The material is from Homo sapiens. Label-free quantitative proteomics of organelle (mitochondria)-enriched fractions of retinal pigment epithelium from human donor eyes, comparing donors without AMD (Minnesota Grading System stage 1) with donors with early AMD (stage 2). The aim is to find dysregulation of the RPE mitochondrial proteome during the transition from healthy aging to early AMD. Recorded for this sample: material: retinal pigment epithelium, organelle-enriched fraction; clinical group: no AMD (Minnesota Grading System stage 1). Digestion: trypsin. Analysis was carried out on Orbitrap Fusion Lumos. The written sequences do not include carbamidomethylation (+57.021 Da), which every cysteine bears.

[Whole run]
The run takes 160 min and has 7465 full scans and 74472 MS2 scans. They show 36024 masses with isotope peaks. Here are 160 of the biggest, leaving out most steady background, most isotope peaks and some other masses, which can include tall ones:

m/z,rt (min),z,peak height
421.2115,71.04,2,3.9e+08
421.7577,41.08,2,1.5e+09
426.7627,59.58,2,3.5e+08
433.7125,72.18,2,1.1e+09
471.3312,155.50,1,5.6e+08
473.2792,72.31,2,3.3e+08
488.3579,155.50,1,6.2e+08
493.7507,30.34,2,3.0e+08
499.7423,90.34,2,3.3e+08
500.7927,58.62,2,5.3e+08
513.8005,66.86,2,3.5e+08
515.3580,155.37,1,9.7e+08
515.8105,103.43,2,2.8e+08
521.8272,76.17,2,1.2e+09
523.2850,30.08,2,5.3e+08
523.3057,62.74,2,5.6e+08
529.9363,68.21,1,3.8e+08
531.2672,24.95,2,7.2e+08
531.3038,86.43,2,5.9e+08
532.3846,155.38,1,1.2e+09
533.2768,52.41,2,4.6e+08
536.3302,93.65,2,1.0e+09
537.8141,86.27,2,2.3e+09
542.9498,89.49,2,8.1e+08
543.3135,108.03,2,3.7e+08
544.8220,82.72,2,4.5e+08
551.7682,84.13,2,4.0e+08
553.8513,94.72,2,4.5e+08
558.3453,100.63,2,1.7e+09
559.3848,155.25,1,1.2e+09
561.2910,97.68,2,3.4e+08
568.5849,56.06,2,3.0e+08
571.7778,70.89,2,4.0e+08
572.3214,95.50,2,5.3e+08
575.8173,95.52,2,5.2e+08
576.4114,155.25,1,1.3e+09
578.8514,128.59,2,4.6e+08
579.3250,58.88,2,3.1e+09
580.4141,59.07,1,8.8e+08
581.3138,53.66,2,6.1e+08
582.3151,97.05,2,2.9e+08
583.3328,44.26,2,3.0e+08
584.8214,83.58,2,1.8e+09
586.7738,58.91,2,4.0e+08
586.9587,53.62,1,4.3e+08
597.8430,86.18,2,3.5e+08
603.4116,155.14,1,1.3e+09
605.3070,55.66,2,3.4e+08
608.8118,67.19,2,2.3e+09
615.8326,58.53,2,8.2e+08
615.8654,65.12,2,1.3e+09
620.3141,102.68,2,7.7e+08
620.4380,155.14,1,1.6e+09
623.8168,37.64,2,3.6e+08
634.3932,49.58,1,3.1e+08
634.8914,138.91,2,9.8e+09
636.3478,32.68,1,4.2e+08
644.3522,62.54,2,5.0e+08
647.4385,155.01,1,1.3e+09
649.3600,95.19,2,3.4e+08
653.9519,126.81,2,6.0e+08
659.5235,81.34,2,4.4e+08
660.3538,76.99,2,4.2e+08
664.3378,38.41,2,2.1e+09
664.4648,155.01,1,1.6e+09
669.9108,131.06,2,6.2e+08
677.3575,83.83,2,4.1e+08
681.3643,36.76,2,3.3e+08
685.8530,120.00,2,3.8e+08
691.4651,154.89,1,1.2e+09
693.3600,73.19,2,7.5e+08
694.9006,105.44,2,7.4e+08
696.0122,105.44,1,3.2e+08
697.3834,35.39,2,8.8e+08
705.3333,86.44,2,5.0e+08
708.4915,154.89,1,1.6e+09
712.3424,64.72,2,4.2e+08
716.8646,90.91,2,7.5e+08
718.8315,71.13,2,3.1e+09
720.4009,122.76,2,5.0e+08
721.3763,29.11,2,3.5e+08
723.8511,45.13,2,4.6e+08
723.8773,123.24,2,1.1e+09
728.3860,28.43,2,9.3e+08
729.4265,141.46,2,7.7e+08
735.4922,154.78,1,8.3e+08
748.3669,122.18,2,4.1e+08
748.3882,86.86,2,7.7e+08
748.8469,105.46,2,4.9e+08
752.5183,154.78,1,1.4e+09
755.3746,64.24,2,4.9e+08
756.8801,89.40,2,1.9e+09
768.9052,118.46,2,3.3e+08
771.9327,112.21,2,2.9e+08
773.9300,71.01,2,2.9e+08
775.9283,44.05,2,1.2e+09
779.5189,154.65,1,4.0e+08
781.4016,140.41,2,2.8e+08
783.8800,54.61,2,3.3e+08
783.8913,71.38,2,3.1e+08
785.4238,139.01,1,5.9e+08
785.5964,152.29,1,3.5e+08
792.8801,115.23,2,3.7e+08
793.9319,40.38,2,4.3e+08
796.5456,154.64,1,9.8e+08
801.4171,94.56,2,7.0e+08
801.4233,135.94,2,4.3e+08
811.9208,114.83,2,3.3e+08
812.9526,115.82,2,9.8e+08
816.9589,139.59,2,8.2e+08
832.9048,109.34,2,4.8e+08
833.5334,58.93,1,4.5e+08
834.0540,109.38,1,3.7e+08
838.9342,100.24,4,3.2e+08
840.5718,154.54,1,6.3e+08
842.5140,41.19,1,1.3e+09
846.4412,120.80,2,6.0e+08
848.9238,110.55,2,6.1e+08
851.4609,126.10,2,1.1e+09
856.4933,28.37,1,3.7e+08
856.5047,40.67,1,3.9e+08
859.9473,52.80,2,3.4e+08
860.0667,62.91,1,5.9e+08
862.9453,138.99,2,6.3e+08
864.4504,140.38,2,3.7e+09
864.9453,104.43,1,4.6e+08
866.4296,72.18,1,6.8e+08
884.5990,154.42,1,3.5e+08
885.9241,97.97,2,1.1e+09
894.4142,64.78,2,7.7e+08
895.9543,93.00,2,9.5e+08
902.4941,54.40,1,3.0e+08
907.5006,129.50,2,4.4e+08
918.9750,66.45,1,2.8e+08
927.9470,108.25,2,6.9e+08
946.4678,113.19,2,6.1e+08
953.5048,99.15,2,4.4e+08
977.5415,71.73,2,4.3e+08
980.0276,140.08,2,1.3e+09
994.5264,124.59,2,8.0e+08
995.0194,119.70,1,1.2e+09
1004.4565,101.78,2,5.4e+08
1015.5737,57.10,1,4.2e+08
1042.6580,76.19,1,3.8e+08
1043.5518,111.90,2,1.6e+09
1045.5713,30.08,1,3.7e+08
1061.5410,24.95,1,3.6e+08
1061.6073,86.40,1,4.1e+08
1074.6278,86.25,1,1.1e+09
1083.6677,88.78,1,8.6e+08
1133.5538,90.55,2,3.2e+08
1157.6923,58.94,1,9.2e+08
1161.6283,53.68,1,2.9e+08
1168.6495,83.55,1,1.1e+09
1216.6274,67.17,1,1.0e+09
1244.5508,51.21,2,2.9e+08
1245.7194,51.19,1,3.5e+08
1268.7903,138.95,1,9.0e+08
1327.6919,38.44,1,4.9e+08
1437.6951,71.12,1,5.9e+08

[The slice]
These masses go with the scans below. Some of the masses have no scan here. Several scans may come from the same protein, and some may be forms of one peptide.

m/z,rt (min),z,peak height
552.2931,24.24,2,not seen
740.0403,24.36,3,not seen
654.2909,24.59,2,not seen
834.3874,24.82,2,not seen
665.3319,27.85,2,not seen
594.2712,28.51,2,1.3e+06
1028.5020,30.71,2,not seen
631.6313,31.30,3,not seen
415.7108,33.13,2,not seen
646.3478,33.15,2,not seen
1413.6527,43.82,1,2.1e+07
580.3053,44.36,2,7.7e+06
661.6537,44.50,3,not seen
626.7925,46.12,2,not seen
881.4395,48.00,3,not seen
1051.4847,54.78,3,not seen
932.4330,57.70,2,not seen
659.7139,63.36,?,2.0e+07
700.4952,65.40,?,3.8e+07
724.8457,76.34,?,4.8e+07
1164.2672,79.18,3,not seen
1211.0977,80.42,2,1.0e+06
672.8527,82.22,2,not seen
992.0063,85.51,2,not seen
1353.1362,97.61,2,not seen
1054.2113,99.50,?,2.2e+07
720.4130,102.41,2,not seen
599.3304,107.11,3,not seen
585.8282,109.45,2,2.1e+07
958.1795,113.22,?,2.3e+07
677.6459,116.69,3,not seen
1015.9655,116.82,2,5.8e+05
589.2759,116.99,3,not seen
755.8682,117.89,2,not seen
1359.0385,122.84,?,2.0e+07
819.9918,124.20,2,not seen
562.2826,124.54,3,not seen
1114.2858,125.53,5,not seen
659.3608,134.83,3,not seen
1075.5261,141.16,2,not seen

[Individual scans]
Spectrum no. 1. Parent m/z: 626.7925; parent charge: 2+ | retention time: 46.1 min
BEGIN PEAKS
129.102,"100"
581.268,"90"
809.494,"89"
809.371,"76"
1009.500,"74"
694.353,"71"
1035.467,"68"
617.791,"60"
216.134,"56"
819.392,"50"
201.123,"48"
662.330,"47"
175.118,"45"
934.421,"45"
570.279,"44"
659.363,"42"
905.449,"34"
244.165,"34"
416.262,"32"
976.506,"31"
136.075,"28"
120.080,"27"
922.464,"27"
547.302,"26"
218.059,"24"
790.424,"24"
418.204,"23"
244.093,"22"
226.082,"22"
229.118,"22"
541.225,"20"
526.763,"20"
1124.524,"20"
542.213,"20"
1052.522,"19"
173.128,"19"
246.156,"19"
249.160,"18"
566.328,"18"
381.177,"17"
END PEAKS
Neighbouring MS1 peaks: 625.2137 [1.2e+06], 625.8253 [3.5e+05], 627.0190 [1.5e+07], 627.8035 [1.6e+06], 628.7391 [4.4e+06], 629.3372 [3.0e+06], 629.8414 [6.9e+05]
Identified fragments: 136.075 (Y immonium) | 173.128 (internal-SL-CO) | 175.118 (y_1+) | 201.123 (internal-SL) | 226.082 (b_2-H2O+) | 229.118 (internal-LD) | 244.093 (b_2+) | 418.204 (y_3+) | 541.225 (b_5-H2O+) | 542.213 (b_5-NH3+) | 581.268 (y_4+) | 617.791 (prec-H2O++) | 694.353 (y_5+) | 809.371 (y_6+) | 922.464 (y_7+) | 1009.500 (y_8+) | 1124.524 (y_9+)
Candidates:
* QDSLDIYNER [very strong]
Protein: Striatin-interacting protein 2 (STRIP2, Q9ULQ0)

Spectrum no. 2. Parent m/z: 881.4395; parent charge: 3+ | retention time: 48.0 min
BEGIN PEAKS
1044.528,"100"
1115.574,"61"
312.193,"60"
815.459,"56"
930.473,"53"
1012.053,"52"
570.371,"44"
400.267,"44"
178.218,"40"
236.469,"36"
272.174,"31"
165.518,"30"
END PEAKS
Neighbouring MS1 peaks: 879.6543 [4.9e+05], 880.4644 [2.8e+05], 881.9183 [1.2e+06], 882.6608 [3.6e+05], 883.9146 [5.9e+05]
Identified fragments: 312.193 (b_3+) | 400.267 (y_3+) | 570.371 (y_5+) | 815.459 (y_7+) | 930.473 (y_8+) | 1044.528 (y_9+) | 1115.574 (y_10+)
Candidates:
* IPTLVDKETNTDEAANDNMAVRPK [strong]
Protein: Protein WWC2 (WWC2, Q6AWC2)

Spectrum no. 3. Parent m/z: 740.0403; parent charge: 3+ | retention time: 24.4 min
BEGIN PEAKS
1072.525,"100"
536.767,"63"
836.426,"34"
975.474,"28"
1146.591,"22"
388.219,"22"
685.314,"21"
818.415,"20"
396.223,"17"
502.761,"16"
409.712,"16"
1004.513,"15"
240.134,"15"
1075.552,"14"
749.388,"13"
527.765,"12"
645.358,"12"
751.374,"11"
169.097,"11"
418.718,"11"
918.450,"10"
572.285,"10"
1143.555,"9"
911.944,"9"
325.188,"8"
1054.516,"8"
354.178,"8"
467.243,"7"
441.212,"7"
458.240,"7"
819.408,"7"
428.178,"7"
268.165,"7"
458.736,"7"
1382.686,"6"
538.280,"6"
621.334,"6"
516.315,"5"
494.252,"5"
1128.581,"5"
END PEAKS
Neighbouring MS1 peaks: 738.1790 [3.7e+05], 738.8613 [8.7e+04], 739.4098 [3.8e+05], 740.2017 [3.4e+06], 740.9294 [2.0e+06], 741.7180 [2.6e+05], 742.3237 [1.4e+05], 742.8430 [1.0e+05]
Identified fragments: 169.097 (b_2+) | 240.134 (internal-PAA) | 268.165 (b_3+) | 325.188 (internal-PVQ) | 354.178 (internal-QPQ) | 388.219 (y_4+) | 396.223 (b_4+) | 428.178 (internal-PGGTD) | 516.315 (y_5+) | 527.765 (y_11-H2O++) | 536.767 (y_11++) | 572.285 (y_12++) | 621.334 (b_6+) | 645.358 (y_6+) | 749.388 (b_7+) | 818.415 (b_8-H2O+) | 819.408 (b_8-NH3+) | 836.426 (b_8+) | 911.944 (y_19++) | 918.450 (y_9+) | 975.474 (y_10+) | 1004.513 (b_10+) | 1054.516 (y_11-H2O+) | 1072.525 (y_11+) | 1075.552 (b_11+) | 1128.581 (b_12-H2O+) | 1143.555 (y_12+) | 1146.591 (b_12+) | 1382.686 (y_15+)
Candidates:
* APVQPQQSPAAAPGGTDEKPSGK [weak]
* PAVQPQQSPAAAPGGTDEKPSGK [weak]
Protein: 26S proteasome non-ATPase regulatory subunit 2 (PSMD2, Q13200), if the peptide is right

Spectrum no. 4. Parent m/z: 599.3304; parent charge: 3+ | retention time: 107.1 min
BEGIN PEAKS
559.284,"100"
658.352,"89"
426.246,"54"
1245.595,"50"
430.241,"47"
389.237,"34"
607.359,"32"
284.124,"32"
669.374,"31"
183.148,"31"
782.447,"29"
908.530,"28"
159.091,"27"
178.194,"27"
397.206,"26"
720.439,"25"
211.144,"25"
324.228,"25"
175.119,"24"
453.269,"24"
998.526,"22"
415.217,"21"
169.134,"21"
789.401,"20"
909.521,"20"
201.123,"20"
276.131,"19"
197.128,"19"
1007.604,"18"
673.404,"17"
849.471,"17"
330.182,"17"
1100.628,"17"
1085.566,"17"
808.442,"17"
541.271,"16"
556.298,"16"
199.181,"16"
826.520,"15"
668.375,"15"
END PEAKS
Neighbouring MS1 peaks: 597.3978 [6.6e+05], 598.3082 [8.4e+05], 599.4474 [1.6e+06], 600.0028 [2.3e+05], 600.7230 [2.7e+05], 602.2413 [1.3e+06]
Identified fragments: 169.134 (a_2+) | 175.119 (y_1+) | 197.128 (b_2+) | 324.228 (internal-PIL) | 430.241 (y_4+) | 541.271 (y_5-H2O+) | 559.284 (y_5+) | 658.352 (y_6+) | 1007.604 (b_9+) | 1245.595 (y_11+)
Candidates:
* VPILKPMDLMVEASPR [strong]
Protein: Serine/threonine-protein phosphatase 2A 55 kDa regulatory subunit B delta isoform (PPP2R2D, Q66LE6)
Probable second peptide in the scan: LSDYLFTLAR [z=2] - 201.123 (b_2+) | 607.359 (y_5+) | 720.439 (y_6+) | 998.526 (y_8+) | 1085.566 (y_9+)

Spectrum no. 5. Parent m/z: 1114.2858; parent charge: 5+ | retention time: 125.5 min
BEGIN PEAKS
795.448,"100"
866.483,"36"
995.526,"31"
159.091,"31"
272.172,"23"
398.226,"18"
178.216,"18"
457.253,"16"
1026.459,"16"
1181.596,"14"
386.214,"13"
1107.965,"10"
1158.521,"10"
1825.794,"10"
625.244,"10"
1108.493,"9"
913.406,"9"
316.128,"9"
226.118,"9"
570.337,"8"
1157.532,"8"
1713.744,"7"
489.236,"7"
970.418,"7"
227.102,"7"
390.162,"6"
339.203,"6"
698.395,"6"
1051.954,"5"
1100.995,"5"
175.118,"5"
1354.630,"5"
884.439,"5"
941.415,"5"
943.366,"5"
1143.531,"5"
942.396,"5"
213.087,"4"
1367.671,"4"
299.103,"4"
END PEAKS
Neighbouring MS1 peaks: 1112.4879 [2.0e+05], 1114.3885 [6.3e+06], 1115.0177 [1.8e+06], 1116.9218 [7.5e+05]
Identified fragments: none
Candidates: unidentified

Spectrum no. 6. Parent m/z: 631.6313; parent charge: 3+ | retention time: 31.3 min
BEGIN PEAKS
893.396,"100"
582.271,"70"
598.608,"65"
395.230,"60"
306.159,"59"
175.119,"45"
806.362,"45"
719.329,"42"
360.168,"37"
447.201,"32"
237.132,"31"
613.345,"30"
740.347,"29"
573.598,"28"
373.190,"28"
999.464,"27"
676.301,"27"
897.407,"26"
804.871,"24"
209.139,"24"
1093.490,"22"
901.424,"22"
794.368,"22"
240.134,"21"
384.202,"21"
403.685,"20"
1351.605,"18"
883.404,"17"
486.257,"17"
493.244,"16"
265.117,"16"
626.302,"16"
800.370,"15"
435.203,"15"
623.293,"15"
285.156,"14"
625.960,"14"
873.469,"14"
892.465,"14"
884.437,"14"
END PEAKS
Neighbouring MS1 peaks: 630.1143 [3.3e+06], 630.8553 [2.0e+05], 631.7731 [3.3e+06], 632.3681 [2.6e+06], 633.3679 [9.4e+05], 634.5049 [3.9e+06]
Identified fragments: 175.119 (y_1+) | 285.156 (b_3+) | 306.159 (y_2+) | 360.168 (y_5++) | 403.685 (y_6++) | 435.203 (y_3+) | 447.201 (y_7++) | 582.271 (y_4+) | 598.608 (y_15+++) | 625.960 (prec-NH3+++) | 676.301 (y_11++) | 719.329 (y_5+) | 740.347 (y_12++) | 794.368 (b_14++) | 800.370 (b_7+) | 804.871 (y_13++) | 806.362 (y_6+) | 893.396 (y_7+) | 897.407 (y_15++) | 901.424 (b_8+) | 1351.605 (y_11+)
Candidates:
* VGQEKEETVSSHFEMR [very strong]
Protein: Golgin subfamily A member 4 (GOLGA4, Q13439)

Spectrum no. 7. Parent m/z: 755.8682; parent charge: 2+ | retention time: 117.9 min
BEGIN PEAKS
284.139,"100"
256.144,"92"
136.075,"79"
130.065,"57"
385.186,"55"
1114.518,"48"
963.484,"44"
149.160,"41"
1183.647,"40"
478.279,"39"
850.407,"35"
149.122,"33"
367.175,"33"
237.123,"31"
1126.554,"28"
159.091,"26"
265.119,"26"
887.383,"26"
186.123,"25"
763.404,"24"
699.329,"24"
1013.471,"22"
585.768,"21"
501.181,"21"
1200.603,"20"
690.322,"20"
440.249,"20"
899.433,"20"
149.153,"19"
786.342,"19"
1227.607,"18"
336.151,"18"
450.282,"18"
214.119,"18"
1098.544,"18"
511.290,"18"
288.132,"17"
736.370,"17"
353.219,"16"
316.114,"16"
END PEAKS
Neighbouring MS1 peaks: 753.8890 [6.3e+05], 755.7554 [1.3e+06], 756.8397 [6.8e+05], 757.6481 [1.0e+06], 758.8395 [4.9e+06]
Identified fragments: none
Candidates: no reliable match

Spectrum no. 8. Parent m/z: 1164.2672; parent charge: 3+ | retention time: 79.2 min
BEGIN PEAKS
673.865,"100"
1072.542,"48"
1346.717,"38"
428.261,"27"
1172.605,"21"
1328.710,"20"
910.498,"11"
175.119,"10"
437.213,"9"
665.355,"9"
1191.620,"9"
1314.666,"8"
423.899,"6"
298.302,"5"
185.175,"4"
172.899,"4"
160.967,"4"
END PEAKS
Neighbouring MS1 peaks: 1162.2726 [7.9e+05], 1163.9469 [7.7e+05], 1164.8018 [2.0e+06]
Identified fragments: 175.119 (y_1+) | 665.355 (y_11-NH3++) | 673.865 (y_11++) | 910.498 (y_15++) | 1072.542 (b_18++) | 1172.605 (b_20++) | 1328.710 (y_11-H2O+) | 1346.717 (y_11+)
Candidates:
* QLQDELEM(ox)LVERLGEKDTSLYRPALEELR as its M+1 isotope [very weak]
Protein: 26S proteasome non-ATPase regulatory subunit 2 (PSMD2, Q13200), if the peptide is right

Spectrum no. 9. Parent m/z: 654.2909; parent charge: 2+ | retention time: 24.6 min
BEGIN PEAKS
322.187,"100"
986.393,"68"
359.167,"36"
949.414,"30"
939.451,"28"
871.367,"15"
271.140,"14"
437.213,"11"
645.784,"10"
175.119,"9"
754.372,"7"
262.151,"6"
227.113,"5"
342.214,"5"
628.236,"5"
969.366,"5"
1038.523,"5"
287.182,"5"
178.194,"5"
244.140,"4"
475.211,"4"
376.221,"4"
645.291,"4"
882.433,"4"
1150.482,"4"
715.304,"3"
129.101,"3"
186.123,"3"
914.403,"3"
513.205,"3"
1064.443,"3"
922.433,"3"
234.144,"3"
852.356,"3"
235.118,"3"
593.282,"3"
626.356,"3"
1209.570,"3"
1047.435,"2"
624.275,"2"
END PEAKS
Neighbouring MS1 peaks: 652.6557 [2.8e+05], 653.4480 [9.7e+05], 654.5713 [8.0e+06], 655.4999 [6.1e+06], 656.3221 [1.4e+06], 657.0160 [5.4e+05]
Identified fragments: 175.119 (y_1+) | 227.113 (b_2-NH3+) | 235.118 (internal-PH) | 244.140 (b_2+) | 322.187 (y_2+) | 359.167 (b_3+) | 437.213 (y_3+) | 475.211 (y_7++) | 513.205 (internal-DPHY) | 593.282 (b_5+) | 628.236 (internal-PHYDD) | 645.291 (prec-H2O++) | 715.304 (y_5+) | 852.356 (y_6+) | 871.367 (b_7+) | 949.414 (y_7+) | 969.366 (b_8-NH3+) | 986.393 (b_8+) | 1064.443 (y_8+)
Candidates:
* SRDPHYDDFR [very strong]
Protein: Lipolysis-stimulated lipoprotein receptor (LSR, Q86X29)

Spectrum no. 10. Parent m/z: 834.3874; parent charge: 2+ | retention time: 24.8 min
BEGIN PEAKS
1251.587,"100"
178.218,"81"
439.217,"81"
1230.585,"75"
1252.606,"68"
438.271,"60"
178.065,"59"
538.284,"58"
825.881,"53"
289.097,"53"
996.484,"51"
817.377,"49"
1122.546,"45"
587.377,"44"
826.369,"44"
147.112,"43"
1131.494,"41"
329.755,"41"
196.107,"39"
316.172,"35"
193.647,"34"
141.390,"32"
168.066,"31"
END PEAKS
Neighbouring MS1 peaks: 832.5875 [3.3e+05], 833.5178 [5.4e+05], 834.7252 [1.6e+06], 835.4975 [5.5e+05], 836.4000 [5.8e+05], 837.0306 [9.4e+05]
Identified fragments: 147.112 (y_1+) | 289.097 (b_2+) | 439.217 (y_3+) | 538.284 (y_4+) | 825.881 (prec-NH3++) | 1122.546 (y_10+) | 1251.587 (y_11+)
Candidates:
* CQKEDANGNIVYEK [strong]
Protein: Transmembrane glycoprotein NMB (GPNMB, Q14956)

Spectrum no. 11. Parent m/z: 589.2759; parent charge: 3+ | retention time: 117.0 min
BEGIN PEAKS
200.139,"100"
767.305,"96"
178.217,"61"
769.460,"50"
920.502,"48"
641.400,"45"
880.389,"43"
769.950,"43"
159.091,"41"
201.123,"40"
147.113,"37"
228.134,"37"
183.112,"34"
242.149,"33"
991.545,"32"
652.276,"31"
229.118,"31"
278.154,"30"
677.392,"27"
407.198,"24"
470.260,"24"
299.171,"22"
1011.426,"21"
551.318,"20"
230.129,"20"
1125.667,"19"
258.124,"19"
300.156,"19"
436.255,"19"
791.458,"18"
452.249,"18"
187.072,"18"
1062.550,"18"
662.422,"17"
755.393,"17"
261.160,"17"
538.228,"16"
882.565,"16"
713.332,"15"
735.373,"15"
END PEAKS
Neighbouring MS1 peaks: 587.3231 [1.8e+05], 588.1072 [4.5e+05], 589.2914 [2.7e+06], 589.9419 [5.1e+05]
Identified fragments: 147.113 (y_1+) | 201.123 (a_2+) | 229.118 (b_2+) | 278.154 (y_2+) | 407.198 (y_3+) | 452.249 (b_4-H2O+) | 470.260 (b_4+) | 551.318 (b_5-H2O+) | 652.276 (y_5+) | 755.393 (b_7+) | 767.305 (y_6+) | 880.389 (y_7+) | 1011.426 (y_8+)
Candidates:
* EVLQVGEMIDNMEMK [very strong]
Protein: Regulator of G-protein signaling 9-binding protein (RGS9BP, Q6ZS82)

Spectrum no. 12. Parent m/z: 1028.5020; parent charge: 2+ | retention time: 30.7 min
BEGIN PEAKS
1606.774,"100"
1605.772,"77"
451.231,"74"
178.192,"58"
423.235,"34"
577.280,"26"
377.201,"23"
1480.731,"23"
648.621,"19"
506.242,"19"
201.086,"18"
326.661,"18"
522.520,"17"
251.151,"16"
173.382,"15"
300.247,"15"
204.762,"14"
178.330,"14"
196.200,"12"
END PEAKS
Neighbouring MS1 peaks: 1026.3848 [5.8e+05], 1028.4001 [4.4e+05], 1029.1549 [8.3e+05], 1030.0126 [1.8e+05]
Identified fragments: 201.086 (b_2+) | 251.151 (internal-IH) | 377.201 (y_3+) | 423.235 (a_4+) | 451.231 (b_4+) | 506.242 (y_4+) | 577.280 (y_5+) | 1605.772 (y_14+) | 1606.774 (y_14+ 13C)
Candidates:
* AEIHPFQGEKENVAETEK [strong]
Protein: Protein MGARP (MGARP, Q8TDB4)

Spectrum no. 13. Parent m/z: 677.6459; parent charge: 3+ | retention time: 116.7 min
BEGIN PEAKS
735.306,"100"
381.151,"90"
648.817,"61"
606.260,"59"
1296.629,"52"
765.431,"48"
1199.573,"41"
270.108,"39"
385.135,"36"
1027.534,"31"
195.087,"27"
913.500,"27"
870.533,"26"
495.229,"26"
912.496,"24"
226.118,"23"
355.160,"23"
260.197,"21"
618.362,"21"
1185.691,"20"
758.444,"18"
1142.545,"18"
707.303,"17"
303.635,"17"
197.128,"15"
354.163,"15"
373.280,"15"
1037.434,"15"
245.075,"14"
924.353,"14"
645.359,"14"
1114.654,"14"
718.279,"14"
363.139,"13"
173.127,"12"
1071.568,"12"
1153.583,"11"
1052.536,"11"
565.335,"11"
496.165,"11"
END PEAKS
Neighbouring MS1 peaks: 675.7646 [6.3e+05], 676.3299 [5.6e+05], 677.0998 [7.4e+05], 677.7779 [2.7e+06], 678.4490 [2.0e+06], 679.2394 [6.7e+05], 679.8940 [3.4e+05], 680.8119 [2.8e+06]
Identified fragments: 195.087 (b_2+) | 226.118 (internal-PQ) | 260.197 (y_2+) | 270.108 (internal-PGD) | 303.635 (b_6++) | 355.160 (internal-EPQ) | 363.139 (b_4-H2O+) | 373.280 (y_3+) | 381.151 (b_4+) | 385.135 (internal-PGDD) | 606.260 (b_6+) | 618.362 (y_5+) | 648.817 (y_11++) | 718.279 (b_7-NH3+) | 735.306 (b_7+) | 765.431 (y_6+) | 912.496 (y_7+) | 913.500 (y_7+ 13C) | 1027.534 (y_8+) | 1142.545 (y_9+) | 1199.573 (y_10+) | 1296.629 (y_11+)
Candidates:
* GHGEPQEPGDDFFNMLIK [very strong]
Protein: G-protein-signaling modulator 1 (GPSM1, Q86YR5)

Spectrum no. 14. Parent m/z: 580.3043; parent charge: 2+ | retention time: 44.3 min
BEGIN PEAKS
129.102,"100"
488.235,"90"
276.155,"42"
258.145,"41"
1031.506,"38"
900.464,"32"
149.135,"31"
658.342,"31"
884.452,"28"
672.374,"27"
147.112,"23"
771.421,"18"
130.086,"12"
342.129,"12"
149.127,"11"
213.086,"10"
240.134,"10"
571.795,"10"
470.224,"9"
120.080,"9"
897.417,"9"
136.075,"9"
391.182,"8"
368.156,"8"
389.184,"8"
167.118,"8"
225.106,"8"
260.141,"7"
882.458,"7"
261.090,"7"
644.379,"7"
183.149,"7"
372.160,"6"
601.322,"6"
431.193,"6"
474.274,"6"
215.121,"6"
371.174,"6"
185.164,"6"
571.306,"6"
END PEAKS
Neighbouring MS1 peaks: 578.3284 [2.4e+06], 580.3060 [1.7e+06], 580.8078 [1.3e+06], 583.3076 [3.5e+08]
Identified fragments: 129.102 (y_1-H2O+) | 130.086 (y_1-NH3+) | 147.112 (y_1+) | 213.086 (internal-PD) | 258.145 (y_2-H2O+) | 260.141 (b_2+) | 261.090 (internal-ME) | 276.155 (y_2+) | 342.129 (internal-PDE) | 371.174 (b_3-H2O+) | 372.160 (b_3-NH3+) | 389.184 (b_3+) | 391.182 (y_3+) | 431.193 (internal-MEIG) | 470.224 (y_4-H2O+) | 488.235 (y_4+) | 571.306 (prec-H2O++) | 571.795 (prec-NH3++) | 601.322 (y_5+) | 644.379 (a_6+) | 658.342 (y_6+) | 672.374 (b_6+) | 771.421 (y_7+) | 882.458 (y_8-H2O+) | 884.452 (b_8+) | 900.464 (y_8+) | 1031.506 (y_9+)
Candidates:
* KMEIGLPDEK [very strong]
Protein: Vesicle-fusing ATPase (NSF, P46459)

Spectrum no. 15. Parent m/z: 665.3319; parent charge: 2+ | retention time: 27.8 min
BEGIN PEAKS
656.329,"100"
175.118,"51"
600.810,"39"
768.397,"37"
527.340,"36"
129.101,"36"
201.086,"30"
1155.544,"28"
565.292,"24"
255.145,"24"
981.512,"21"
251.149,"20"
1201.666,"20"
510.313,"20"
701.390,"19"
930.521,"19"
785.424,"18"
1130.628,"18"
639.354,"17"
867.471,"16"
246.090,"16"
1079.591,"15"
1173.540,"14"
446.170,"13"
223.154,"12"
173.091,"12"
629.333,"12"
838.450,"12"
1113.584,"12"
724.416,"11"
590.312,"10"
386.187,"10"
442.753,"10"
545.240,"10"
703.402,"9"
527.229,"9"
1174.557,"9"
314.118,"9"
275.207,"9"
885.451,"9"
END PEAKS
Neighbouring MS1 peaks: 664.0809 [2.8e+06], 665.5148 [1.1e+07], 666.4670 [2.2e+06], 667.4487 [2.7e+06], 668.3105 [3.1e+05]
Identified fragments: 173.091 (a_2+) | 175.118 (y_1+) | 201.086 (b_2+) | 246.090 (internal-MN) | 314.118 (b_3-H2O+) | 442.753 (y_7++) | 446.170 (b_4+) | 510.313 (y_4-NH3+) | 527.229 (b_5-H2O+) | 527.340 (y_4+) | 545.240 (b_5+) | 565.292 (y_9++) | 600.810 (y_10++) | 639.354 (y_5-NH3+) | 656.329 (prec-H2O++) | 768.397 (y_6-NH3+) | 785.424 (y_6+) | 867.471 (y_7-NH3+) | 981.512 (y_8-NH3+) | 1155.544 (b_10+)
Candidates:
* EAMNVEEPVRR [very strong]
Protein: Tyrosine-protein phosphatase non-receptor type 13 (PTPN13, Q12923)

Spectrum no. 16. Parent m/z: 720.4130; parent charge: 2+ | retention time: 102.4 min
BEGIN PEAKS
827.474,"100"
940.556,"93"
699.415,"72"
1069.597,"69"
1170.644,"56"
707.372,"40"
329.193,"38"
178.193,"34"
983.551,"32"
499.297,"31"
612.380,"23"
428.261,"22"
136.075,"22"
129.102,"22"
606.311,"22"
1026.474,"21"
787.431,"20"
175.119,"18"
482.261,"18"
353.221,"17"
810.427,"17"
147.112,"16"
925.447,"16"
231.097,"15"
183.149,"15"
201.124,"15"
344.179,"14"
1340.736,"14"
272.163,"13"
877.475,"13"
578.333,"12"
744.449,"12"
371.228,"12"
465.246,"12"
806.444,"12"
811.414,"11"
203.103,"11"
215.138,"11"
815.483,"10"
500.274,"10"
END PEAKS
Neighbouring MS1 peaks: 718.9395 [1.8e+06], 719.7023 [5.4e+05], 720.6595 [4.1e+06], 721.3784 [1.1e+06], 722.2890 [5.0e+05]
Identified fragments: 129.102 (a_2+) | 175.119 (y_1+) | 201.124 (internal-SL) | 203.103 (internal-TE-CO) | 215.138 (internal-LT) | 231.097 (internal-TE) | 329.193 (y_3+) | 344.179 (internal-LTE) | 353.221 (b_4-H2O+) | 371.228 (b_4+) | 428.261 (y_4+) | 482.261 (b_5-H2O+) | 499.297 (y_5+) | 500.274 (b_5+) | 612.380 (y_6+) | 699.415 (y_7+) | 810.427 (b_8-H2O+) | 811.414 (b_8-NH3+) | 827.474 (y_8+) | 940.556 (y_9+) | 1069.597 (y_10+) | 1170.644 (y_11+)
Candidates:
* VGLTELQSLAVGPR [very strong]
Protein: Chitobiosyldiphosphodolichol beta-mannosyltransferase (ALG1, Q9BT22)

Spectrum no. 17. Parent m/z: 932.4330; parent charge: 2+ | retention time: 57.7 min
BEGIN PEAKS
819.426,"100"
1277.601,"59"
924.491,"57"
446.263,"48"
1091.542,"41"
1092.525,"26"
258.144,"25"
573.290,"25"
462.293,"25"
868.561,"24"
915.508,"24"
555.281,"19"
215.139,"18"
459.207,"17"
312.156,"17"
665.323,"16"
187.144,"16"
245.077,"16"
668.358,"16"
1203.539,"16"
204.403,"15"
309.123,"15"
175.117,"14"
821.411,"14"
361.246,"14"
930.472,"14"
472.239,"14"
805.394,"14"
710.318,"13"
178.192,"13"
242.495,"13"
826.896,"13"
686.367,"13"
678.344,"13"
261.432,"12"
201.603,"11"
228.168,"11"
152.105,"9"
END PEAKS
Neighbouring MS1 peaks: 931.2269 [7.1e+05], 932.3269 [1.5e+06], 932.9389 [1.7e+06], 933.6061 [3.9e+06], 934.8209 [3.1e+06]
Identified fragments: 187.144 (a_2+) | 215.139 (b_2+) | 245.077 (internal-DE) | 258.144 (y_2-H2O+) | 312.156 (b_3-H2O+) | 446.263 (y_4+) | 459.207 (b_4+) | 819.426 (y_7+) | 1091.542 (y_10+) | 1203.539 (y_11-NH3+) | 1277.601 (y_12+)
Candidates:
* LTDEQGEGSQPFEGLEK [strong]
Protein: Autophagy-related protein 2 homolog B (ATG2B, Q96BY7)

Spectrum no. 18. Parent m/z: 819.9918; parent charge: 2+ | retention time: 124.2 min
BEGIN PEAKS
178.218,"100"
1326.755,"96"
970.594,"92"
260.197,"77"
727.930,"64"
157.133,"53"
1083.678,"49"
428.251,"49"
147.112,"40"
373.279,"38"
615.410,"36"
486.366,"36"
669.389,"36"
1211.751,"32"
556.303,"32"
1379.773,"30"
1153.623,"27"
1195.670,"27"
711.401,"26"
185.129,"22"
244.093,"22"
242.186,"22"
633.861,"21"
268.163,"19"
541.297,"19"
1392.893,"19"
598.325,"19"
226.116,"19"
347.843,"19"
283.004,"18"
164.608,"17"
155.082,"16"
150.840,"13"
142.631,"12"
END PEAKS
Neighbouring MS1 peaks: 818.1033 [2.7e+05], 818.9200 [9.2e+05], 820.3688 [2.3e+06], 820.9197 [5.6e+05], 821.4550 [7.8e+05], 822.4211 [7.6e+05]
Identified fragments: 147.112 (y_1+) | 157.133 (a_2+) | 185.129 (b_2+) | 242.186 (y_2-H2O+) | 244.093 (internal-DQ) | 260.197 (y_2+) | 373.279 (y_3+) | 428.251 (b_4+) | 486.366 (y_4+) | 556.303 (b_5+) | 615.410 (y_5+) | 633.861 (b_11++) | 669.389 (b_6+) | 727.930 (y_12++) | 970.594 (y_8+) | 1083.678 (y_9+) | 1153.623 (b_10+) | 1211.751 (y_10+) | 1326.755 (y_11+) | 1379.773 (b_12+)
Candidates:
* ALKDQINQLELLLK [very strong]
Protein: Golgin subfamily A member 4 (GOLGA4, Q13439)

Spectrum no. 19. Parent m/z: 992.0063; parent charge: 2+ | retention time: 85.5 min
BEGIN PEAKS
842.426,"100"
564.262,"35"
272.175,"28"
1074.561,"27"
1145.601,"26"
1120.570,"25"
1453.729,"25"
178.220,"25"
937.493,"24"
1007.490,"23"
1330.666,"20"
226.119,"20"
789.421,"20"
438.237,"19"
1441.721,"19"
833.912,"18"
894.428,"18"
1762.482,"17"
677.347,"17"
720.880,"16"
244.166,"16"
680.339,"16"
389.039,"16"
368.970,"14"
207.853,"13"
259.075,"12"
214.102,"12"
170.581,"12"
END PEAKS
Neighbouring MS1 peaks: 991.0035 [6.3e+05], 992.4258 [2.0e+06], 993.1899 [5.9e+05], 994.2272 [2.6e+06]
Identified fragments: 226.119 (internal-PQ) | 272.175 (a_2+) | 564.262 (y_5+) | 677.347 (y_6+) | 833.912 (y_15-NH3++) | 842.426 (y_15++) | 937.493 (y_8+) | 1074.561 (y_9+) | 1145.601 (y_10+) | 1330.666 (y_12+) | 1441.721 (y_13-NH3+)
Candidates:
* WLPQQNAAHFLLSTNDK [strong]
Protein: Serine/threonine-protein phosphatase 2A 55 kDa regulatory subunit B delta isoform (PPP2R2D, Q66LE6)

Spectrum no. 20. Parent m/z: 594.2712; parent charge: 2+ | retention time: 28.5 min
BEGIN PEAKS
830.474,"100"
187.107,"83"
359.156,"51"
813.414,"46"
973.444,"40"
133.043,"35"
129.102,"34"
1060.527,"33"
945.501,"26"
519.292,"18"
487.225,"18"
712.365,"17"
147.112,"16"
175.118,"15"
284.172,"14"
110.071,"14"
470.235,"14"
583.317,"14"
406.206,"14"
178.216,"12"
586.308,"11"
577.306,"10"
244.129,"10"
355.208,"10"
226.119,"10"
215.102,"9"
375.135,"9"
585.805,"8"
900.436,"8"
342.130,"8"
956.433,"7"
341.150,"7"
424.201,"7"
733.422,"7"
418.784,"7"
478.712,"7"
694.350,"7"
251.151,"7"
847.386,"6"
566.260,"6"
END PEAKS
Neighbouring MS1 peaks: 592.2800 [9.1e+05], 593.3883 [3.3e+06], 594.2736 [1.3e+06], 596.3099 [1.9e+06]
Identified fragments: 110.071 (H immonium) | 129.102 (y_1-H2O+) | 133.043 (C(cam) immonium) | 147.112 (y_1+) | 187.107 (a_2+) | 215.102 (b_2+) | 284.172 (y_2+) | 355.208 (y_3+) | 375.135 (b_3+) | 470.235 (y_4+) | 478.712 (y_8-NH3++) | 487.225 (y_8++) | 583.317 (y_5+) | 694.350 (y_6-H2O+) | 712.365 (y_6+) | 813.414 (y_7+) | 956.433 (y_8-NH3+) | 973.444 (y_8+)
Candidates:
* DVCTELDAHK [very strong]
Protein: Golgin subfamily A member 4 (GOLGA4, Q13439)
Probable second peptide in the scan: KDDPTLLSSGR [z=2] - 175.118 (y_1+) | 244.129 (b_2+) | 359.156 (b_3+) | 406.206 (y_4+) | 519.292 (y_5+) | 733.422 (y_7+) | 830.474 (y_8+) | 945.501 (y_9+) | 1060.527 (y_10+)

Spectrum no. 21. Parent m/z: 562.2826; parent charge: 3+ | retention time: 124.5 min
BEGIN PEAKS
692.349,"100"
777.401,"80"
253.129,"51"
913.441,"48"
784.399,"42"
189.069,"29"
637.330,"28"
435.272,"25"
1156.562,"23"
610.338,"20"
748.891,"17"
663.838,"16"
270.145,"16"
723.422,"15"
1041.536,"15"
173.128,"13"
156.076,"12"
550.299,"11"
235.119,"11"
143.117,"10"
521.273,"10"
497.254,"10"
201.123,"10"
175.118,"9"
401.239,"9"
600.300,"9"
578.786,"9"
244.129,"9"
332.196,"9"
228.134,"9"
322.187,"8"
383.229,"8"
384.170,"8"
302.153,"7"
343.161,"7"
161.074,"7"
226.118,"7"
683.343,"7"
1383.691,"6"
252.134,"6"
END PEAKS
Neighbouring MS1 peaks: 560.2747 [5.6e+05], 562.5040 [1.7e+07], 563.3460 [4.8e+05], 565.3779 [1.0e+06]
Identified fragments: 161.074 (a_2+) | 175.118 (y_1+) | 189.069 (b_2+) | 228.134 (internal-GIG) | 244.129 (internal-DK) | 302.153 (b_3+) | 322.187 (y_2+) | 343.161 (internal-GGLD) | 435.272 (y_3+) | 521.273 (y_8++) | 550.299 (y_4+) | 578.786 (y_9++) | 637.330 (y_5+) | 663.838 (y_11++) | 683.343 (y_12-H2O++) | 692.349 (y_12++) | 748.891 (y_13++) | 777.401 (y_14++) | 784.399 (y_6+) | 913.441 (y_7+) | 1041.536 (y_8+) | 1156.562 (y_9+) | 1383.691 (y_12+)
Candidates:
* MGIGGLDKEFSDIFR [very strong]
Protein: Vesicle-fusing ATPase (NSF, P46459)

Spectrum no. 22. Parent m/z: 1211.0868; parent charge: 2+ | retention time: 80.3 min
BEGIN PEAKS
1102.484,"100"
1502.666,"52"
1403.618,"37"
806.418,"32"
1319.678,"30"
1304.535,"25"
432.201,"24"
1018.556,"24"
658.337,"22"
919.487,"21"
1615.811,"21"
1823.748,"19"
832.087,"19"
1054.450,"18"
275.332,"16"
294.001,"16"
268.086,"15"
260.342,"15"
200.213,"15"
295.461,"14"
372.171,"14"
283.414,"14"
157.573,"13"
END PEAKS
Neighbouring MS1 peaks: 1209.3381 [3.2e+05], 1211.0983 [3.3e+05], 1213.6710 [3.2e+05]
Identified fragments: 432.201 (y_3+) | 806.418 (b_7+) | 919.487 (b_8+) | 1018.556 (b_9+) | 1102.484 (y_9+) | 1304.535 (y_11+) | 1319.678 (b_12+) | 1403.618 (y_12+) | 1502.666 (y_13+)
Candidates:
* LQELNAHIVVSDPEDITDCPR [strong]
Protein: Serine/threonine-protein kinase N2 (PKN2, Q16513)

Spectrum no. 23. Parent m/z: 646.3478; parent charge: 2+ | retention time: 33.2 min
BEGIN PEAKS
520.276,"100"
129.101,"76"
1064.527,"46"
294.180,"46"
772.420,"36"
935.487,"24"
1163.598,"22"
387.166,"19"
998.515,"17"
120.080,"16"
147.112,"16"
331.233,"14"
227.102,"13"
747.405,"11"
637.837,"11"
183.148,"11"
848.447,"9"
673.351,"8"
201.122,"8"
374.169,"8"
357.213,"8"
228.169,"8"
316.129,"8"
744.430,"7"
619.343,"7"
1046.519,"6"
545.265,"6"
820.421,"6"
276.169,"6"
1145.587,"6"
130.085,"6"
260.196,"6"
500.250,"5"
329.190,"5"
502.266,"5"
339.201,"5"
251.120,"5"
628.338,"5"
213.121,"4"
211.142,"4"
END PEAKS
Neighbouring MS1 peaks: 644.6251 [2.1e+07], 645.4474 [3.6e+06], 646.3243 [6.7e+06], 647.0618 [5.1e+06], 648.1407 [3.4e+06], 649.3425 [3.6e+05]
Identified fragments: 120.080 (F immonium) | 129.101 (y_1-H2O+) | 130.085 (y_1-NH3+) | 147.112 (y_1+) | 211.142 (b_2-NH3+) | 227.102 (internal-PE) | 228.169 (b_2+) | 276.169 (y_2-H2O+) | 294.180 (y_2+) | 339.201 (b_3-H2O+) | 357.213 (b_3+) | 374.169 (internal-PEF) | 502.266 (y_4-H2O+) | 520.276 (y_4+) | 619.343 (y_5+) | 637.837 (prec-NH3++) | 673.351 (b_7+) | 744.430 (a_8+) | 747.405 (y_7+) | 772.420 (b_8+) | 848.447 (y_8+) | 935.487 (y_9+) | 998.515 (b_10+) | 1046.519 (y_10-H2O+) | 1064.527 (y_10+) | 1145.587 (b_11+) | 1163.598 (y_11+)
Candidates:
* KVESTGAVPEFK [very strong]
Protein: Hydroxysteroid dehydrogenase-like protein 2 (HSDL2, Q6YN16)

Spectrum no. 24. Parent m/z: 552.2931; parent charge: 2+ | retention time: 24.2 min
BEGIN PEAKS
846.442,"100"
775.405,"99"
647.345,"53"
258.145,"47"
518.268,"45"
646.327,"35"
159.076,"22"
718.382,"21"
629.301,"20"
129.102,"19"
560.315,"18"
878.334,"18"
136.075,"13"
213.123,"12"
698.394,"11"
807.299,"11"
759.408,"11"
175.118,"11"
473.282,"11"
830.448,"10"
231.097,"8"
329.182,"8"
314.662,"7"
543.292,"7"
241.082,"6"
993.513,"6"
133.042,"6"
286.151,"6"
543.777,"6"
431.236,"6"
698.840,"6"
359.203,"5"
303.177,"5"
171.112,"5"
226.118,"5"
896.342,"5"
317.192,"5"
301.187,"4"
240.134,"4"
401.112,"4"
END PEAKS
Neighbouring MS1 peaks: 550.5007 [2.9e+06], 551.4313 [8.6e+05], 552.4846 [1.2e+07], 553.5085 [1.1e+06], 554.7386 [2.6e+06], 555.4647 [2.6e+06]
Identified fragments: 159.076 (b_2+) | 171.112 (internal-VA) | 175.118 (y_1+) | 240.134 (b_3-H2O+) | 258.145 (b_3+) | 301.187 (a_4+) | 317.192 (y_3+) | 329.182 (b_4+) | 473.282 (y_5+) | 543.292 (prec-H2O++) | 543.777 (prec-NH3++) | 560.315 (y_6+) | 647.345 (y_7+) | 718.382 (y_8+) | 775.405 (y_9+) | 846.442 (y_10+)
Candidates:
* TGVAGASSGVAAR [very strong]
Protein: Regulator of G-protein signaling 9-binding protein (RGS9BP, Q6ZS82)

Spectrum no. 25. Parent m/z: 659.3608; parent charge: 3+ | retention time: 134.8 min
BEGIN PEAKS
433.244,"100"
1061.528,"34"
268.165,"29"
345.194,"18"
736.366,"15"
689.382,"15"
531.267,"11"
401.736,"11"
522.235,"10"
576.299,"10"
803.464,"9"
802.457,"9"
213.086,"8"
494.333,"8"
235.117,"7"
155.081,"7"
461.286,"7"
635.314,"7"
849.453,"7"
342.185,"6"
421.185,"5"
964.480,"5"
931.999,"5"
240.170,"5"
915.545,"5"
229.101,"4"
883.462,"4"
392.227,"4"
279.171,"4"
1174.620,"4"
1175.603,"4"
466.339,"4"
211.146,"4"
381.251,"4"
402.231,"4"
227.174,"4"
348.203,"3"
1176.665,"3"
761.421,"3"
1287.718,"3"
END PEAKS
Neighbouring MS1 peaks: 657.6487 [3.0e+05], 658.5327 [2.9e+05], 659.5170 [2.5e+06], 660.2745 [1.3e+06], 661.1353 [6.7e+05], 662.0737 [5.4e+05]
Identified fragments: 211.146 (b_2+) | 213.086 (internal-PD) | 227.174 (internal-LL) | 229.101 (internal-PM) | 235.117 (internal-PH) | 342.185 (b_3+) | 345.194 (b_6++) | 348.203 (internal-LPH) | 401.736 (b_7++) | 421.185 (y_3+) | 461.286 (internal-LPHL) | 522.235 (y_4+) | 531.267 (y_9++) | 576.299 (internal-PMLPH) | 635.314 (y_5+) | 689.382 (b_6+) | 736.366 (y_6+) | 761.421 (y_13++) | 802.457 (b_7+) | 803.464 (b_7+ 13C) | 849.453 (y_7+) | 883.462 (y_15++) | 915.545 (b_8+) | 931.999 (y_16++) | 964.480 (y_8+) | 1061.528 (y_9+) | 1174.620 (y_10+) | 1287.718 (y_11+)
Candidates:
* IPMLPHLLPDITLTCNK [very strong]
Protein: Tyrosine-protein phosphatase non-receptor type 13 (PTPN13, Q12923)

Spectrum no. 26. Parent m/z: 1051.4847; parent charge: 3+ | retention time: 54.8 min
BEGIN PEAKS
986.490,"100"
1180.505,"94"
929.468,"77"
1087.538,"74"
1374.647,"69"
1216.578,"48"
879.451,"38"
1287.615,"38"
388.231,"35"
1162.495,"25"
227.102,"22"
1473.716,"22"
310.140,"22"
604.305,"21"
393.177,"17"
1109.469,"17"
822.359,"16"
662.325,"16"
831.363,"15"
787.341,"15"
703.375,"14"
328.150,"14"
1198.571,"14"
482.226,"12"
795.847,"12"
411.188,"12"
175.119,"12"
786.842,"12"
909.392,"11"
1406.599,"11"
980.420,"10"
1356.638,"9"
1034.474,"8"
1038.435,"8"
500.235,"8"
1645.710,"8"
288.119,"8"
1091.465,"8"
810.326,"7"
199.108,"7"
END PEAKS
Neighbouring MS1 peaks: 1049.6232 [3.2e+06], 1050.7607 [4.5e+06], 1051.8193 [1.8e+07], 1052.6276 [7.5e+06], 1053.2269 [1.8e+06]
Identified fragments: 175.119 (y_1+) | 199.108 (internal-PE-CO) | 227.102 (internal-PE) | 288.119 (b_3+) | 310.140 (internal-PET-H2O) | 328.150 (internal-PET) | 388.231 (y_4+) | 500.235 (internal-PETTA) | 604.305 (y_6+) | 703.375 (y_7+) | 795.847 (b_16-H2O++) | 810.326 (b_8+) | 831.363 (b_17-H2O++) | 909.392 (b_9+) | 929.468 (y_9+) | 986.490 (y_10+) | 1038.435 (b_10+) | 1087.538 (y_11+) | 1091.465 (b_11-H2O+) | 1109.469 (b_11+) | 1162.495 (b_12-H2O+) | 1180.505 (b_12+) | 1198.571 (y_12-H2O+) | 1216.578 (y_12+) | 1287.615 (y_13+) | 1356.638 (y_14-H2O+) | 1374.647 (y_14+) | 1406.599 (b_14+) | 1473.716 (y_15+)
Candidates:
* EASACPGHVEAAPETTAVSAETGPEVTDAAAR [very strong]
Protein: Protein MGARP (MGARP, Q8TDB4)

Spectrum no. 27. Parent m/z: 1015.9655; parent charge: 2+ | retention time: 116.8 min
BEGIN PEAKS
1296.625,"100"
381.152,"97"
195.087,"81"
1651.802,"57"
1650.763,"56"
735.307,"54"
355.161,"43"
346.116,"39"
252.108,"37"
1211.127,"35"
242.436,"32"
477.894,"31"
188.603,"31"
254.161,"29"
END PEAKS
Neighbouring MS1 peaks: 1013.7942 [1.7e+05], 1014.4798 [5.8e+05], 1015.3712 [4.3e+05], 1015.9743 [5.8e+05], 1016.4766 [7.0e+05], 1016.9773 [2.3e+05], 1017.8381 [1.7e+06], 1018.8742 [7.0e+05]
The same neutral mass as scan 13, at another charge and at about the same time. The peaks in common include that scan's b_2+, b_4+, b_7+ and y_11+.
Identified fragments: 195.087 (b_2+) | 252.108 (b_3+) | 355.161 (internal-EPQ) | 381.152 (b_4+) | 735.307 (b_7+) | 1296.625 (y_11+) | 1650.763 (y_14+)
Candidates:
* GHGEPQEPGDDFFNMLIK [weak]
Protein: G-protein-signaling modulator 1 (GPSM1, Q86YR5), if the peptide is right

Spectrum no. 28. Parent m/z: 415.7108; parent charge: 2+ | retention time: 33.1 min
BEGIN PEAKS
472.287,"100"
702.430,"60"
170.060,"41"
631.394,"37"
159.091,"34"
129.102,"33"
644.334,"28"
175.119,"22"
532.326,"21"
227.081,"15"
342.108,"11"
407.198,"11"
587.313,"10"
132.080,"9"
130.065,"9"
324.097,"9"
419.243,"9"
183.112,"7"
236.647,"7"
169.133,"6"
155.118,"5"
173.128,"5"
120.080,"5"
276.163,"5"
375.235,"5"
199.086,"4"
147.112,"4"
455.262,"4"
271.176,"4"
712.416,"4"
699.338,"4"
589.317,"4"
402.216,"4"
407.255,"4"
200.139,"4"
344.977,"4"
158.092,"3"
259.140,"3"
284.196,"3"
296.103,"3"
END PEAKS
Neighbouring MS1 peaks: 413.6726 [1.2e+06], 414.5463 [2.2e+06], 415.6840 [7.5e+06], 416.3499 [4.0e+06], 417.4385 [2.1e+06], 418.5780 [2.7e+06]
Identified fragments: 158.092 (y_1-NH3+) | 159.091 (W immonium) | 175.119 (y_1+) | 236.647 (y_4++) | 259.140 (y_2-NH3+) | 276.163 (y_2+) | 375.235 (y_3+) | 407.198 (prec-NH3++) | 455.262 (y_4-NH3+) | 472.287 (y_4+) | 587.313 (y_5+) | 644.334 (y_6+)
Candidates:
* WGDPVTR [very strong]
Protein: Vesicle-fusing ATPase (NSF, P46459)
Probable second peptide in the scan: KAVLMIR [z=2] - 200.139 (b_2+) | 419.243 (y_3+) | 532.326 (y_4+) | 631.394 (y_5+) | 702.430 (y_6+)

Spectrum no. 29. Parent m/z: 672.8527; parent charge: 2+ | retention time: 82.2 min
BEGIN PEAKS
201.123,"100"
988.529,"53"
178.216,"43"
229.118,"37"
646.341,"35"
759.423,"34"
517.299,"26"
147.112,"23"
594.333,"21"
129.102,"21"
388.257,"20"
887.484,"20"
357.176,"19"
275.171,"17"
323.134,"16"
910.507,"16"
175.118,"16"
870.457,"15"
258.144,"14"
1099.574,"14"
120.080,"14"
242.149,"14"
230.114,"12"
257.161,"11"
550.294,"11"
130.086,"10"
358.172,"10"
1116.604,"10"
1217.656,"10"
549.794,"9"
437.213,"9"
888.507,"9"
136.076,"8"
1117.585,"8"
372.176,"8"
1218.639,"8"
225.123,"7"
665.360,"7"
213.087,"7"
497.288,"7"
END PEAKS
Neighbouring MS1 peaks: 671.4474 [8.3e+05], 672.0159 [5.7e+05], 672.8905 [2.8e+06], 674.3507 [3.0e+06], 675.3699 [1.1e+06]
Identified fragments: 129.102 (y_1-H2O+) | 130.086 (y_1-NH3+) | 147.112 (y_1+) | 201.123 (a_2+) | 229.118 (b_2+) | 230.114 (internal-QT) | 242.149 (internal-LQ) | 257.161 (y_2-H2O+) | 258.144 (y_2-NH3+) | 275.171 (y_2+) | 357.176 (b_3+) | 358.172 (internal-QTQ) | 372.176 (internal-LEE) | 388.257 (y_3+) | 517.299 (y_4+) | 549.794 (y_9-H2O++) | 550.294 (y_9-H2O++ 13C) | 646.341 (y_5+) | 759.423 (y_6+) | 870.457 (y_7-NH3+) | 887.484 (y_7+) | 988.529 (y_8+) | 1099.574 (y_9-NH3+) | 1116.604 (y_9+)
Candidates:
* DLQTQLEELQK [very strong]
Protein: Golgin subfamily A member 4 (GOLGA4, Q13439)

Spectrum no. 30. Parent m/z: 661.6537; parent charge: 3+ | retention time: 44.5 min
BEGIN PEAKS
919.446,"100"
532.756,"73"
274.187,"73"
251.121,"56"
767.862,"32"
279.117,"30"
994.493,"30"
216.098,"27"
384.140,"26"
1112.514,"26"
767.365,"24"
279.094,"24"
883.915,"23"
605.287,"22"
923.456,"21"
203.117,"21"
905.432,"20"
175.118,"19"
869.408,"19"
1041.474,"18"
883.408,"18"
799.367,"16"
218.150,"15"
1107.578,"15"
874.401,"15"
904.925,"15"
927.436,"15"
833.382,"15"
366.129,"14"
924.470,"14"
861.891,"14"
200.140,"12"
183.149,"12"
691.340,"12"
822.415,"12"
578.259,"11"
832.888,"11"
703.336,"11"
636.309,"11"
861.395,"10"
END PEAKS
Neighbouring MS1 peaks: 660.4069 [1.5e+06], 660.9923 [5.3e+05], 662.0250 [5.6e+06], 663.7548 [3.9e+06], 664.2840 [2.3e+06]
Identified fragments: 200.140 (y_2-H2O+) | 218.150 (y_2+) | 532.756 (y_9++) | 578.259 (b_4+) | 691.340 (b_5+) | 767.365 (b_12++) | 767.862 (y_13++) | 832.888 (b_13++) | 874.401 (b_14-H2O++) | 883.408 (b_14++) | 883.915 (b_14++ 13C) | 904.925 (y_15-H2O++) | 905.432 (y_15-H2O++ 13C) | 919.446 (b_7+)
Candidates:
* RYEEILDAREEEMTAK [strong]
Protein: Golgin subfamily A member 4 (GOLGA4, Q13439)
Probable second peptide in the scan: TNLATENQYLR [z=2] - 175.118 (y_1+) | 216.098 (b_2+) | 822.415 (y_6+) | 923.456 (y_7+) | 994.493 (y_8+) | 1107.578 (y_9+)

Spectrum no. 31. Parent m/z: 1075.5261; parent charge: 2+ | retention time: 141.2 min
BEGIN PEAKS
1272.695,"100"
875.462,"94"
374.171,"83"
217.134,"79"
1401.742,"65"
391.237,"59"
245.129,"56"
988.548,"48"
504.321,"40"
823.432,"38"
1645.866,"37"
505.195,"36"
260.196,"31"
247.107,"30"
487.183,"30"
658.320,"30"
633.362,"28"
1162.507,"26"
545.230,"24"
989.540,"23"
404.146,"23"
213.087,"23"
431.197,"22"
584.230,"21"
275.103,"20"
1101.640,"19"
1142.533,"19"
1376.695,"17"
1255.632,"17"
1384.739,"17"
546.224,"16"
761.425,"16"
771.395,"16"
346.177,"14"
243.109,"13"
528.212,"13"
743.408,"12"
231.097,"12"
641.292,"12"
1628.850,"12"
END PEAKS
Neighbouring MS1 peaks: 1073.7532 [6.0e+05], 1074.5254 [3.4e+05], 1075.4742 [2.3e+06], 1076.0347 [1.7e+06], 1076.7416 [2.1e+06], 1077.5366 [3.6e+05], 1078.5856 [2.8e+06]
Identified fragments: 213.087 (internal-ET-H2O) | 217.134 (internal-PF-CO) | 231.097 (internal-ET) | 243.109 (internal-NQ) | 245.129 (internal-PF) | 247.107 (a_2+) | 260.196 (y_2+) | 275.103 (b_2+) | 346.177 (internal-TPF) | 374.171 (internal-PFE) | 391.237 (y_3+) | 404.146 (b_3+) | 487.183 (b_4-H2O+) | 504.321 (y_4+) | 505.195 (b_4+) | 584.230 (b_5-H2O+) | 633.362 (y_5+) | 658.320 (internal-PFEGNL) | 743.408 (y_6-H2O+) | 761.425 (y_6+) | 823.432 (y_14++) | 875.462 (y_7+) | 988.548 (y_8+) | 1101.640 (y_9+) | 1162.507 (b_10+) | 1272.695 (y_11+) | 1401.742 (y_12+) | 1628.850 (y_14-NH3+) | 1645.866 (y_14+)
Candidates:
* (pyro)-QYETPFEGNLINQEIMLK [very strong]
Protein: Tyrosine-protein phosphatase non-receptor type 13 (PTPN13, Q12923)

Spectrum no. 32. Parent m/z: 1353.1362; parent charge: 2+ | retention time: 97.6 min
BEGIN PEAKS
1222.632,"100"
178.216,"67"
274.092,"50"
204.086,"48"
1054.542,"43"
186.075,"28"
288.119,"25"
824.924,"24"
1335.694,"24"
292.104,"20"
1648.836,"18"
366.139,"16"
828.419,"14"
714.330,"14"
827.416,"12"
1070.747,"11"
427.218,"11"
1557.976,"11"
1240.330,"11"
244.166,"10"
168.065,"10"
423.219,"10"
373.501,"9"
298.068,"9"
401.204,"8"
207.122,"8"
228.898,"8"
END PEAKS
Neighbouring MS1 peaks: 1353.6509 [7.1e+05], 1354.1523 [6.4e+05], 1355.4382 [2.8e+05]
Identified fragments: none
Candidates: unidentified

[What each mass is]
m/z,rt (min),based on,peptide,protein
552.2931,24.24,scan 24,TGVAGASSGVAAR,RGS9BP
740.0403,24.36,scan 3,APVQPQQSPAAAPGGTDEKPSGK (uncertain),"PSMD2, if the peptide is right"
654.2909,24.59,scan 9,SRDPHYDDFR,LSR
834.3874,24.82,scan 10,CQKEDANGNIVYEK,GPNMB
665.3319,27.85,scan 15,EAMNVEEPVRR,PTPN13
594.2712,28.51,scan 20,DVCTELDAHK,GOLGA4
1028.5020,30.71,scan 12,AEIHPFQGEKENVAETEK,MGARP
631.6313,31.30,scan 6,VGQEKEETVSSHFEMR,GOLGA4
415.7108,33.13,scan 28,WGDPVTR,NSF
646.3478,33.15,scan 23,KVESTGAVPEFK,HSDL2
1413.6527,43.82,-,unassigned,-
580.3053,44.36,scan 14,KMEIGLPDEK,NSF
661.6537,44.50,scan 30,RYEEILDAREEEMTAK,GOLGA4
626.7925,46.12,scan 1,QDSLDIYNER,STRIP2
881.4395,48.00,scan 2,IPTLVDKETNTDEAANDNMAVRPK,WWC2
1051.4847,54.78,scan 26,EASACPGHVEAAPETTAVSAETGPEVTDAAAR,MGARP
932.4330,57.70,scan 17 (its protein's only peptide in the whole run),LTDEQGEGSQPFEGLEK,ATG2B (rests on one peptide)
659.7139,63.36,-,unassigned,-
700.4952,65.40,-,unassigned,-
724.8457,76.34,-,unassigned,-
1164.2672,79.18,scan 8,QLQDELEM(ox)LVERLGEKDTSLYRPALEELR as its M+1 isotope (only a guess),"PSMD2, if the peptide is right"
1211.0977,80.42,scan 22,LQELNAHIVVSDPEDITDCPR,PKN2
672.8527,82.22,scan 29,DLQTQLEELQK,GOLGA4
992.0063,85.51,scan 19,WLPQQNAAHFLLSTNDK,PPP2R2D
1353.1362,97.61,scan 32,unassigned,-
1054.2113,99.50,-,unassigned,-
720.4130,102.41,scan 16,VGLTELQSLAVGPR,ALG1
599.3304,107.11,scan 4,VPILKPMDLMVEASPR,PPP2R2D
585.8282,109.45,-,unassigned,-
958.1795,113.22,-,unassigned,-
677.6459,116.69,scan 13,GHGEPQEPGDDFFNMLIK,GPSM1
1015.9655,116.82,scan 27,GHGEPQEPGDDFFNMLIK (uncertain),"GPSM1, if the peptide is right"
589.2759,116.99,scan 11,EVLQVGEMIDNMEMK,RGS9BP
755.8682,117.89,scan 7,unassigned,-
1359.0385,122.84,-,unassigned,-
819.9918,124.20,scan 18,ALKDQINQLELLLK,GOLGA4
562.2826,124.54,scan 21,MGIGGLDKEFSDIFR,NSF
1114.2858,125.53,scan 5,unassigned,-
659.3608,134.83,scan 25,IPMLPHLLPDITLTCNK,PTPN13
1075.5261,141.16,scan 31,(pyro)-QYETPFEGNLINQEIMLK,PTPN13

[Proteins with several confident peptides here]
- Scans 4 and 19: 2 peptides of Serine/threonine-protein phosphatase 2A 55 kDa regulatory subunit B delta isoform (PPP2R2D, Q66LE6). These scans cover residues 107-123 and 160-175 of its 453 residues.
- Scans 6, 18, 20, 29 and 30: 5 peptides of Golgin subfamily A member 4 (GOLGA4, Q13439). These scans cover residues 753-766, 851-860, 1755-1770, 2058-2073 and 2076-2086 of its 2230 residues.
- Scans 11 and 24: 2 peptides of Regulator of G-protein signaling 9-binding protein (RGS9BP, Q6ZS82). These scans cover residues 115-127 and 153-167 of its 235 residues.
- Scans 12 and 26: 2 peptides of Protein MGARP (MGARP, Q8TDB4). These scans cover residues 87-104 and 135-166 of its 240 residues.
- Scans 14, 21 and 28: 3 peptides of Vesicle-fusing ATPase (NSF, P46459). These scans cover residues 218-232, 392-401 and 510-516 of its 744 residues.
- Scans 15, 25 and 31: 3 peptides of Tyrosine-protein phosphatase non-receptor type 13 (PTPN13, Q12923). These scans cover residues 393-403, 464-481 and 1874-1890 of its 2485 residues.